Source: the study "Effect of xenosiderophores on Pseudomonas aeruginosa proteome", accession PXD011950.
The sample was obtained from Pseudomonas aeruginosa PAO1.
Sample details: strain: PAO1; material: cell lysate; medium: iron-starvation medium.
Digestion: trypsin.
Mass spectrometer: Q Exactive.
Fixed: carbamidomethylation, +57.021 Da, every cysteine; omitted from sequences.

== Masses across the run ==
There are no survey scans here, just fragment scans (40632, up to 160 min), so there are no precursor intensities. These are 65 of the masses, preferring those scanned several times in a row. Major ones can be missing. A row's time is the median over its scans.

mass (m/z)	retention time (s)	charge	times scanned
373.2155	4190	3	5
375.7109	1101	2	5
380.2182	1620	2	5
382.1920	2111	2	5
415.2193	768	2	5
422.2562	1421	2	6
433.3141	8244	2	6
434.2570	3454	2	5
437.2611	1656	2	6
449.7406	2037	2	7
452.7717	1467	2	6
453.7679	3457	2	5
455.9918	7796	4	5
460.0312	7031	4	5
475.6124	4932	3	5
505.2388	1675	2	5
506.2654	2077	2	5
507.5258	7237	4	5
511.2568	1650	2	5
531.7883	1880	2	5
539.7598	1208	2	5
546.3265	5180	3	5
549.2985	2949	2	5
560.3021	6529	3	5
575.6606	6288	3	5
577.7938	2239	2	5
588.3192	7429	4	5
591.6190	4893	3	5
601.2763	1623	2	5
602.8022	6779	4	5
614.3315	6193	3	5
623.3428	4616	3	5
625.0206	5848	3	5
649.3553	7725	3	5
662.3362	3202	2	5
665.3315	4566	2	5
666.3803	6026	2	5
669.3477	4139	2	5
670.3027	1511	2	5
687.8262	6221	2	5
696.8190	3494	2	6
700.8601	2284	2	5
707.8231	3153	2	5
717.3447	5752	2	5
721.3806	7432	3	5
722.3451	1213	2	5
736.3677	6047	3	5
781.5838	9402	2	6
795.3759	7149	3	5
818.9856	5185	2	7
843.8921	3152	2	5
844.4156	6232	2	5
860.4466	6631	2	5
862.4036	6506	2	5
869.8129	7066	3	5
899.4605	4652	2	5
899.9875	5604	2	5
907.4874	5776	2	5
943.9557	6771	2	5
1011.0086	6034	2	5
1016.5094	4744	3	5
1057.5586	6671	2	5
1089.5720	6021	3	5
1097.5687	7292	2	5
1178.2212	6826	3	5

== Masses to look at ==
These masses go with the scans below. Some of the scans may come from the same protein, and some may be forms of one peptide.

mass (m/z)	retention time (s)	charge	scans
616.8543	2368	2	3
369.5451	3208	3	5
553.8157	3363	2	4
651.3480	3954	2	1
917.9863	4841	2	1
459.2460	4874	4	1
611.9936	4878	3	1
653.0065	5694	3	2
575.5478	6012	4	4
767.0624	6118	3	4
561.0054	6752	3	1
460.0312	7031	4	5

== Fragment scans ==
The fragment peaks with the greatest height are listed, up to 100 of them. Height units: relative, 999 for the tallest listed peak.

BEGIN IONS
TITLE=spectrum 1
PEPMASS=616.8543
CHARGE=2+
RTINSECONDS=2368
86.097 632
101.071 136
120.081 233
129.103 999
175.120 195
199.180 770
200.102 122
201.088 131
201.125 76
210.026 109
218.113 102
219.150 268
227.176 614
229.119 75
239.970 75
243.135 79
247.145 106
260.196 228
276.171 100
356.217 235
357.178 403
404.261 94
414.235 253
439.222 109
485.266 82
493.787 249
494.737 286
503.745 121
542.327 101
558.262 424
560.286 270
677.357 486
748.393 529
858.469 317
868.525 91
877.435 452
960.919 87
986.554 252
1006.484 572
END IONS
Matched peaks:
y2: 218.113
y4: 414.235
y5: 542.327
y8: 858.469
y9: 986.554
y9^2: 493.787
b2: 247.145
y2-H2O: 200.102
y2-NH3: 201.088
y9-NH3^2: 485.266
a2: 219.150
imm Q: 101.071
imm F: 120.081
Candidate: VFKSTQKPVQA
How sure: near certain, 99%
Looks chimeric with: LLEEAGTDKTR, 2+, precursor 616.83. Ions: y1 175.120, b2 227.176, b3 356.217, y3 404.261, y6 677.357, y7 748.393, y8 877.435, y9 1006.484

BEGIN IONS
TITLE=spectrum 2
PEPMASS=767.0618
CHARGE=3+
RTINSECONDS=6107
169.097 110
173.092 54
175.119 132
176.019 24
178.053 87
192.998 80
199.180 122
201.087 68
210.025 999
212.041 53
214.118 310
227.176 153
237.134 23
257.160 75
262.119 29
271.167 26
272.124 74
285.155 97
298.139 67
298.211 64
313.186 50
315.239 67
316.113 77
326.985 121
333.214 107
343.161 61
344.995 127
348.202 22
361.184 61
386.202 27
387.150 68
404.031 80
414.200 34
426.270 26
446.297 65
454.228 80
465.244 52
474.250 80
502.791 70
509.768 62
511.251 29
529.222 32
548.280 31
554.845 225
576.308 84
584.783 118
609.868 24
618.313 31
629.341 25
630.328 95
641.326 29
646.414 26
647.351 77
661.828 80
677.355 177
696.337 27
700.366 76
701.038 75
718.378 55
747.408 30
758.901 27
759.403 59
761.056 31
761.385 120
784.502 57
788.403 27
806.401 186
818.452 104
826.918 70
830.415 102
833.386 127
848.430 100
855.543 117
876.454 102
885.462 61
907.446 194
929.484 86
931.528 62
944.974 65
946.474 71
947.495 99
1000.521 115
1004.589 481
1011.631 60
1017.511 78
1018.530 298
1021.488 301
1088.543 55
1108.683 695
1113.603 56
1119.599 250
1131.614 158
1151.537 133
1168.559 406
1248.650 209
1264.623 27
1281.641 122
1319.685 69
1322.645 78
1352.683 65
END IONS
Matched peaks:
y1: 175.119
y3: 361.184
y5: 576.308
y6: 677.355
y7: 806.401
y8: 907.446
y8^2: 454.228
y9: 1021.488
y9^2: 511.251
y10: 1168.559
y10^2: 584.783
y11: 1281.641
y11^2: 641.326
y12: 1352.683
y15^2: 826.918
y16^2: 876.454
y17^2: 944.974
y19^3: 700.366
b2: 201.087
b3: 298.139
b5: 548.280
b6: 647.351
b8: 848.430
b9: 947.495
b9^2: 474.250
b10: 1018.530
b10^2: 509.768
b11: 1131.614
y10-NH3: 1151.537
y11-NH3: 1264.623
b6-H2O: 629.341
b8-H2O: 830.415
b9-H2O: 929.484
b9-H2O^2: 465.244
b10-H2O: 1000.521
b11-H2O: 1113.603
a2: 173.092
precursor-H2O^3: 761.056
precursor-NH3^3: 761.385
int(NVA): 285.155
int(PLH): 348.202
Candidate: EAPLHVSNVAIFNTETSKADR
How sure: near certain, 99%

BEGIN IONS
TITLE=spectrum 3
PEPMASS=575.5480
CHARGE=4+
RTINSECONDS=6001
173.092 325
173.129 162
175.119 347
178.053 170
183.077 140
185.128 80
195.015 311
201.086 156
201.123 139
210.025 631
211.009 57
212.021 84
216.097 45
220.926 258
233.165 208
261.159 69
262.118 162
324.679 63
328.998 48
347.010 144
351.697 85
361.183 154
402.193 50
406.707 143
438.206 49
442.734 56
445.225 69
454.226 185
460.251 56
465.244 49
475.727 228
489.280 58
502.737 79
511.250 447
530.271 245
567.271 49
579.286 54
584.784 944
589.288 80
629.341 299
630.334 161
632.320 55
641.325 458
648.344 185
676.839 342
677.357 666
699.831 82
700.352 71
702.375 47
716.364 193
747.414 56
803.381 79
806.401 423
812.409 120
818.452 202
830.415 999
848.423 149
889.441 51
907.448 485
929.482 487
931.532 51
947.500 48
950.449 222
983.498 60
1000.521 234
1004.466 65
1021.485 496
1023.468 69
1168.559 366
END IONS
The same neutral mass as scan 2, at another charge, but 2 min earlier. The peaks in common include scan 2's y7, y8, y8^2, y9, y9^2, y10, y10^2 and y11^2.
Matched peaks:
y1: 175.119
y3: 361.183
y4: 489.280
y6: 677.357
y7: 806.401
y8: 907.448
y8^2: 454.226
y9: 1021.485
y9^2: 511.250
y10: 1168.559
y10^2: 584.784
y11^2: 641.325
y12^2: 676.839
b2: 201.086
b8: 848.423
b9: 947.500
y8-H2O: 889.441
y8-H2O^2: 445.225
y9-NH3: 1004.466
y9-NH3^2: 502.737
y11-H2O^2: 632.320
b2-H2O: 183.077
b5-H2O: 530.271
b6-H2O: 629.341
b8-H2O: 830.415
b9-H2O: 929.482
b9-H2O^2: 465.244
b10-H2O: 1000.521
a2: 173.092
int(AI): 185.128
int(NT): 216.097
int(IF-CO): 233.165
int(IF): 261.159
int(FN): 262.118
int(PLHVSN): 648.344
Candidate: EAPLHVSNVAIFNTETSKADR
How sure: near certain, 99%

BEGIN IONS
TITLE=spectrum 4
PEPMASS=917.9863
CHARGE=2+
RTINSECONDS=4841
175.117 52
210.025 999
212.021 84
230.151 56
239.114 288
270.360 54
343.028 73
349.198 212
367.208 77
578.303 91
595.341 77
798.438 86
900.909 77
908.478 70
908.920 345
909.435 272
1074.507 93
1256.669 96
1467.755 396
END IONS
Matched peaks:
y12: 1256.669
y14: 1467.755
y15^2: 798.438
b2: 239.114
b3: 367.208
b5: 578.303
b3-H2O: 349.198
precursor-H2O^2: 908.478
Candidate: HTKPNPMLGQQGGIVEK picked at isotope +1
How sure: toss-up, 60%

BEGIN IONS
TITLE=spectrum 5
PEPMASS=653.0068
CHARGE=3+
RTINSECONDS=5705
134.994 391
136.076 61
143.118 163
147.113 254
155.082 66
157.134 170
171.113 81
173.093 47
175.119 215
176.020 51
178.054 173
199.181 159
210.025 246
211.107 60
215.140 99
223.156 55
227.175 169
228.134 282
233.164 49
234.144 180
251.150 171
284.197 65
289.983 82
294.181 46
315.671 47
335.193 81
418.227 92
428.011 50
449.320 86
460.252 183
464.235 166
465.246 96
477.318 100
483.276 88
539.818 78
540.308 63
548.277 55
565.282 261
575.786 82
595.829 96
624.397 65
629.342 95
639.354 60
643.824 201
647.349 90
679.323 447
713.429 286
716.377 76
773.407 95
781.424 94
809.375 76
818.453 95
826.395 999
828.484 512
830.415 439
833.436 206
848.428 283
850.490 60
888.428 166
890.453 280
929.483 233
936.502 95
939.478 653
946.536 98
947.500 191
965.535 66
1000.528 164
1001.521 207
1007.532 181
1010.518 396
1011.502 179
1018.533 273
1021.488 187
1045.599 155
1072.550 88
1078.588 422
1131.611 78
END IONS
Compared with scan 3, this peptide measures about 342.16 Da lighter. The peaks in common include scan 3's b8 and b9. Shifted by that mass: that scan's y4 to 147.113 (y1 here), y6 to 335.193 (y3 here), y7 to 464.235 (y4 here), y8 to 565.282 (y5 here), y9 to 679.323 (y6 here).
Matched peaks:
y1: 147.113
y2: 234.144
y3: 335.193
y4: 464.235
y5: 565.282
y6: 679.323
y7: 826.395
y8: 939.478
y9: 1010.518
b5: 548.277
b6: 647.349
b8: 848.428
b9: 947.500
b10: 1018.533
b11: 1131.611
y7-NH3: 809.375
b6-H2O: 629.342
b7-H2O: 716.377
b8-H2O: 830.415
b9-H2O: 929.483
b9-H2O^2: 465.246
b10-H2O: 1000.528
a2: 173.093
int(VA-CO): 143.118
int(VA): 171.113
int(LH-CO): 223.156
int(LH): 251.150
int(VAI): 284.197
Candidate: EAPLHVSNVAIFNTETSK
How sure: near certain, 99%

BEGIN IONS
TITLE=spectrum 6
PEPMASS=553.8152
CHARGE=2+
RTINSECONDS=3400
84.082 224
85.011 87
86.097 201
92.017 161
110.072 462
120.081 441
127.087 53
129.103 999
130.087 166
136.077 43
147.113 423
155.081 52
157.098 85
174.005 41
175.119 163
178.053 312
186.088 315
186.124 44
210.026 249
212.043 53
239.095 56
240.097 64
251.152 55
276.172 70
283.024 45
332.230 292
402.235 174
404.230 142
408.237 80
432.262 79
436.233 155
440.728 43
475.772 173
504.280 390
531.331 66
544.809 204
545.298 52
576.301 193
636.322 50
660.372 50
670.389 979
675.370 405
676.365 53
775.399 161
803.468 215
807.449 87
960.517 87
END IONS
Matched peaks:
y1: 147.113
y3: 332.230
y5: 576.301
y6: 675.370
y7: 803.468
y7^2: 402.235
y8^2: 475.772
y9^2: 504.280
b2: 157.098
b4: 432.262
b5: 531.331
b6: 660.372
b7: 775.399
b9: 960.517
y1-NH3: 130.087
a2: 129.103
a3: 276.172
precursor-H2O^2: 544.809
precursor-NH3^2: 545.298
int(GK): 186.124
imm K-NH3: 84.082
imm F: 120.081
Candidate: VGFKVEDGKK
How sure: near certain, 99%

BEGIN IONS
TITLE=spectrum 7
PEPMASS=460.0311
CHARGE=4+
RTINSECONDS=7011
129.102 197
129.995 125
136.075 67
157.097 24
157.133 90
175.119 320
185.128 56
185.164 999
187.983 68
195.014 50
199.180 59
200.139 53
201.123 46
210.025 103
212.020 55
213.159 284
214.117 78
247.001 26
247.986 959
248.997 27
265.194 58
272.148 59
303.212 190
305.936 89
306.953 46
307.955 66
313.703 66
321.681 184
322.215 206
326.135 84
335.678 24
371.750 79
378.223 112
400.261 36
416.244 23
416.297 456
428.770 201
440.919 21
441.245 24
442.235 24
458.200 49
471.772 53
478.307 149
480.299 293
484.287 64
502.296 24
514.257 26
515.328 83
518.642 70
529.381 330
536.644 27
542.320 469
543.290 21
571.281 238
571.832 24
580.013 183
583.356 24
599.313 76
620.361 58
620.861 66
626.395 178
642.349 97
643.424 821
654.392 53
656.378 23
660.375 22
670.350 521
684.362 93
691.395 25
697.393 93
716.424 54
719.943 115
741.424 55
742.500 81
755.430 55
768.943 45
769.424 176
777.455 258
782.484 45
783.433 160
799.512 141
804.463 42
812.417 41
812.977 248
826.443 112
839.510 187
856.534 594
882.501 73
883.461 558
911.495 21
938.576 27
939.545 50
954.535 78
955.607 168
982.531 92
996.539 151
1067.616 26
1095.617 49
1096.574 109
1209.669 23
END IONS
Matched peaks:
y1: 175.119
y2: 303.212
y3: 416.297
y4: 529.381
y4^2: 265.194
y5: 643.424
y5^2: 322.215
y6^2: 371.750
y7: 799.512
y7^2: 400.261
y8: 856.534
y8^2: 428.770
y9: 955.607
y9^2: 478.307
y13^2: 719.943
y13^3: 480.299
y14^2: 777.455
y14^3: 518.642
y15^2: 812.977
y15^3: 542.320
y16^3: 580.013
b2: 213.159
b6: 670.350
b6^2: 335.678
b7: 783.433
b8: 882.501
b11: 1095.617
y3-NH3^2: 200.139
y5-NH3: 626.395
y5-NH3^2: 313.703
y7-NH3: 782.484
y8-NH3: 839.510
y9-NH3: 938.576
y14-NH3^2: 768.943
y15-NH3^2: 804.463
a2: 185.164
a11: 1067.616
int(VG-CO): 129.102
int(VG): 157.097
int(LA-CO): 157.133
int(LA): 185.128
int(VN): 214.117
int(ADDR): 458.200
int(DRLV): 484.287
Candidate: VLADDRLVVGGVNLIKR
How sure: near certain, 99%

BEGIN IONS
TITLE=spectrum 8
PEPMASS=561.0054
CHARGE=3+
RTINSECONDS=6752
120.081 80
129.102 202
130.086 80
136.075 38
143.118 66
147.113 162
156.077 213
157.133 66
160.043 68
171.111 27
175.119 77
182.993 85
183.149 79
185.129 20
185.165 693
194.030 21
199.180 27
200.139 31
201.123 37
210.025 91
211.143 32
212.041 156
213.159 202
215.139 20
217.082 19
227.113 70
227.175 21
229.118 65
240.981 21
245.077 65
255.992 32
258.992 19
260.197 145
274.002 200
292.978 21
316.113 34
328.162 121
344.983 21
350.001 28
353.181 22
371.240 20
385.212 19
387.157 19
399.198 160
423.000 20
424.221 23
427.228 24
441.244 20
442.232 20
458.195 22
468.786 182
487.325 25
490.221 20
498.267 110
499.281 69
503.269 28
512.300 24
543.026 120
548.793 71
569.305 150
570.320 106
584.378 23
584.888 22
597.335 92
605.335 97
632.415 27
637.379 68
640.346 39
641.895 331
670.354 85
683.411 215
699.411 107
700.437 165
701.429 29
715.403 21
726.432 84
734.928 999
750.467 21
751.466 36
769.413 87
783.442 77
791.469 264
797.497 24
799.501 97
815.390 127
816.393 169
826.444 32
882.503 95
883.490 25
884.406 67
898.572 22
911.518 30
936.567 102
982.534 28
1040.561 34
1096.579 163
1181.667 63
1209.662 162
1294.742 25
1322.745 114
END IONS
Relative to scan 7, the neutral mass is about 156.10 Da lighter. The peaks in common include scan 7's b2, b6, b7 and b8. Shifted by that mass: that scan's y2 to 147.113 (y1 here), y3 to 260.197 (y2 here), y5 to 487.325 (y4 here), y8 to 700.437 (y7 here), y9 to 799.501 (y8 here).
Matched peaks:
y1: 147.113
y2: 260.197
y4: 487.325
y7: 700.437
y8: 799.501
y9: 898.572
y11^2: 584.378
y12^2: 641.895
y13^2: 699.411
y14^2: 734.928
y15^2: 791.469
b2: 213.159
b6: 670.354
b7: 783.442
b8: 882.503
y1-H2O: 129.102
y1-NH3: 130.086
y7-NH3: 683.411
a2: 185.165
int(LA-CO): 157.133
int(LA): 185.129
int(LI-CO): 199.180
int(LI): 227.175
int(GGVN): 328.162
Candidate: VLADDRLVVGGVNLIK
How sure: near certain, 99%

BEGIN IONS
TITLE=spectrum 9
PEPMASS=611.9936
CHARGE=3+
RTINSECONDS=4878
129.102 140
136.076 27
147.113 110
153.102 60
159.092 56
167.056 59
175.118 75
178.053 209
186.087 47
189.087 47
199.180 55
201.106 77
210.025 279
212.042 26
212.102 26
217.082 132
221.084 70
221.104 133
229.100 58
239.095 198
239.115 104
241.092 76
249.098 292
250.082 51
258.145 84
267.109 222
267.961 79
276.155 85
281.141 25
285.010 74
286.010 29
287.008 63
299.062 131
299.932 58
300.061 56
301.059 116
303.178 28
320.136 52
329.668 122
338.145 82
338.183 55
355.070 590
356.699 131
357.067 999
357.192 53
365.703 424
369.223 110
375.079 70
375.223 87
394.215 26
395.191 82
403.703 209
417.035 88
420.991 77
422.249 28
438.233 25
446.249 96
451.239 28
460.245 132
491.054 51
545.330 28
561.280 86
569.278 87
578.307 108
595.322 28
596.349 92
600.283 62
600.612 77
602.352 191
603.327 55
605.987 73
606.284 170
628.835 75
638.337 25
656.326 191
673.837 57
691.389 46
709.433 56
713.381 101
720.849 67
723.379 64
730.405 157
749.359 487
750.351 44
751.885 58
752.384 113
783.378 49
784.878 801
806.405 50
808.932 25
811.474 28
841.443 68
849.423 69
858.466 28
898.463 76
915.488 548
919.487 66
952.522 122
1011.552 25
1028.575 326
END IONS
Matched peaks:
y1: 147.113
y2: 276.155
y3: 375.223
y5: 545.330
y6: 602.352
y7: 730.405
y7^2: 365.703
y8: 858.466
y9: 915.488
y10: 1028.575
y12^2: 628.835
b2: 239.115
b5: 578.307
b6^2: 338.183
b7: 806.405
b7^2: 403.703
b8: 919.487
b8^2: 460.245
b13^2: 673.837
y1-H2O: 129.102
y2-H2O: 258.145
y7-NH3: 713.381
y7-H2O^2: 356.699
y7-NH3^2: 357.192
y8-NH3: 841.443
y9-NH3: 898.463
y10-NH3: 1011.552
b2-H2O: 221.104
b4-H2O: 446.249
b5-NH3: 561.280
b5-NH3^2: 281.141
b6-NH3^2: 329.668
b7-NH3^2: 395.191
b8-H2O^2: 451.239
precursor-H2O^3: 605.987
Candidate: HTKPNPMLGQQGGIVEK
How sure: near certain, 99%

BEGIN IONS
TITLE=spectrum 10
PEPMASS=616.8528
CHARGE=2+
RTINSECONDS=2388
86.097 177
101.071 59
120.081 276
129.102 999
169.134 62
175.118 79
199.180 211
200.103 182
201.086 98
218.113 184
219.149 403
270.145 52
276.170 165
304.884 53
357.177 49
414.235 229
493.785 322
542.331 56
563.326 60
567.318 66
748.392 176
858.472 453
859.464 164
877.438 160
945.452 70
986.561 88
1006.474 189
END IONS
Same precursor as scan 1 and at about the same time. The peaks in common include scan 1's y2, y4, y5, y8, y9 and y9^2.
Matched peaks:
y2: 218.113
y4: 414.235
y5: 542.331
y8: 858.472
y9: 986.561
y9^2: 493.785
y10^2: 567.318
b5: 563.326
y2-H2O: 200.103
y2-NH3: 201.086
a2: 219.149
int(FK): 276.170
imm Q: 101.071
imm F: 120.081
Candidate: VFKSTQKPVQA
How sure: near certain, 99%

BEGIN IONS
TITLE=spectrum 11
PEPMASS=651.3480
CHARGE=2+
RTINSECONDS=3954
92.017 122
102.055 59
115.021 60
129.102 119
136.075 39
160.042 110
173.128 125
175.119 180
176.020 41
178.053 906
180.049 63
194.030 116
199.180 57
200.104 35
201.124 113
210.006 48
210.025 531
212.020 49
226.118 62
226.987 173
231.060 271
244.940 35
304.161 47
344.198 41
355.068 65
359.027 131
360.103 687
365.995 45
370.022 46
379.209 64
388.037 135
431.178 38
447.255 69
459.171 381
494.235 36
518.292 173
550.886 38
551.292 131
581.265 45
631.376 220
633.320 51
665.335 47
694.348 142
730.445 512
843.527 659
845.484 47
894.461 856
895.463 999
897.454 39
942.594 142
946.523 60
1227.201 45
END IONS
Matched peaks:
y4: 447.255
y5: 518.292
y6: 631.376
y7: 730.445
y8: 843.527
y9: 942.594
b2: 231.060
b3: 360.103
b4: 459.171
y1-H2O: 129.102
b9-H2O: 894.461
a4: 431.178
imm E: 102.055
Candidate: DDEVIVIAGKDK
How sure: very likely, 90%

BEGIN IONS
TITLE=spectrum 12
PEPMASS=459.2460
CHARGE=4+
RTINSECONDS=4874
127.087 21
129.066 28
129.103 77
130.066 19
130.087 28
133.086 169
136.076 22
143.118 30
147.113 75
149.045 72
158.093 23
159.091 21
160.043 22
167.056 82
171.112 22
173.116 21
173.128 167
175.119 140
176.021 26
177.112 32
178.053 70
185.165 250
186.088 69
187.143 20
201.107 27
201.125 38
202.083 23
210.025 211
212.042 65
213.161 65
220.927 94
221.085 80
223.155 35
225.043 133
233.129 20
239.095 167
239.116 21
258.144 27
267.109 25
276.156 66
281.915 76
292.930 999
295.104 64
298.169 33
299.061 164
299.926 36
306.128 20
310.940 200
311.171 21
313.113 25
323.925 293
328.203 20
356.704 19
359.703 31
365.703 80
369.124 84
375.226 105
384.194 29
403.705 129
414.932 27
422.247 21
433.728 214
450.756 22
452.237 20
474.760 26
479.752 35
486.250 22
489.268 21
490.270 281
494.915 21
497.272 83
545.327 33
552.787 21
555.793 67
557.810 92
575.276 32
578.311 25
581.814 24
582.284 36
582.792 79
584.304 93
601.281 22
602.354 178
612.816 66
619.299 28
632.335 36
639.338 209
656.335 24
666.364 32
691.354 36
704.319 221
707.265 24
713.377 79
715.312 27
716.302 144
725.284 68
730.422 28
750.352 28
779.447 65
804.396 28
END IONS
The same neutral mass as scan 9, at another charge and at about the same time. Recurring here: scan 9's b7^2, y1, y2, y3, y5, y6, y7 and y7^2.
Matched peaks:
y1: 147.113
y2: 276.156
y3: 375.226
y5: 545.327
y6: 602.354
y7: 730.422
y7^2: 365.703
b2: 239.116
b5: 578.311
b7^2: 403.705
b10^2: 552.787
y1-H2O: 129.103
y1-NH3: 130.087
y2-H2O: 258.144
y2-NH3^2: 130.066
y7-NH3: 713.377
y7-H2O^2: 356.704
b9-H2O^2: 479.752
Candidate: HTKPNPMLGQQGGIVEK
How sure: very likely, 90%

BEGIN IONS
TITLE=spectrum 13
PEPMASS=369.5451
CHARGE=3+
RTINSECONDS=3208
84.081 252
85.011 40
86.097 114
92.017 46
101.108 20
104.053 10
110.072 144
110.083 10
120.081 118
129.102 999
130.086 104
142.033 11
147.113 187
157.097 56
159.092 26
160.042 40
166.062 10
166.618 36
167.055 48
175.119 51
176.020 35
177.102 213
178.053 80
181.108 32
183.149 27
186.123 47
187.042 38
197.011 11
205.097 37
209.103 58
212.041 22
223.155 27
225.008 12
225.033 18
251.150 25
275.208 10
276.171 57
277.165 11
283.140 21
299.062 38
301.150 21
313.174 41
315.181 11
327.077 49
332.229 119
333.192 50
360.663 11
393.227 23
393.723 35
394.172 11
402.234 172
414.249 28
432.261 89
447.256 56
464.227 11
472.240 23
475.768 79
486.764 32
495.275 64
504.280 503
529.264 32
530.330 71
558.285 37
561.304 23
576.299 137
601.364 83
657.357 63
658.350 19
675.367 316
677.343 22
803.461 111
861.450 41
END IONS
Same neutral mass as scan 6, at another charge, but 3 min earlier. Recurring here: scan 6's y1, y3, y5, y6, y7, y7^2, y8^2 and y9^2.
Matched peaks:
y1: 147.113
y2: 275.208
y3: 332.229
y3^2: 166.618
y4: 447.256
y5: 576.299
y6: 675.367
y7: 803.461
y7^2: 402.234
y8^2: 475.768
y9^2: 504.280
b2: 157.097
b4: 432.261
y1-NH3: 130.086
y5-H2O: 558.285
y6-H2O: 657.357
y7-H2O^2: 393.227
y7-NH3^2: 393.723
y9-H2O^2: 495.275
b4-H2O: 414.249
a2: 129.102
a3: 276.171
int(GF-CO): 177.102
int(GK): 186.123
int(GF): 205.097
int(DGK): 301.150
int(GFK): 333.192
int(KVED): 472.240
imm K-NH3: 84.081
imm K: 101.108
imm F: 120.081
Candidate: VGFKVEDGKK
How sure: near certain, 99%

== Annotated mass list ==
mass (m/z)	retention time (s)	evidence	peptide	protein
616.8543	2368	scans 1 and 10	VFKSTQKPVQA	rplX
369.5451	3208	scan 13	VGFKVEDGKK	rplX
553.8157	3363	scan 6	VGFKVEDGKK	rplX
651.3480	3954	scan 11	DDEVIVIAGKDK	rplX
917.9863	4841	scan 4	HTKPNPMLGQQGGIVEK picked at isotope +1 (uncertain)	rplX, if the peptide is right
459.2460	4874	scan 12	HTKPNPMLGQQGGIVEK	rplX
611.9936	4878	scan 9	HTKPNPMLGQQGGIVEK	rplX
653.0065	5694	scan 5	EAPLHVSNVAIFNTETSK	rplX
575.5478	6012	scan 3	EAPLHVSNVAIFNTETSKADR	rplX
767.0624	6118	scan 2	EAPLHVSNVAIFNTETSKADR	rplX
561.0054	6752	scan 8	VLADDRLVVGGVNLIK	rplX
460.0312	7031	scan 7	VLADDRLVVGGVNLIKR	rplX

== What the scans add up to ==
- Scans 1, 2, 3, 5, 6, 7, 8, 9, 10, 11, 12 and 13: 8 peptides of Large ribosomal subunit protein uL24 (rplX, Q9HWE6). These scans cover residues 7-18, 27-91 and 94-104 of its 104 residues. Scan 4 may belong here too.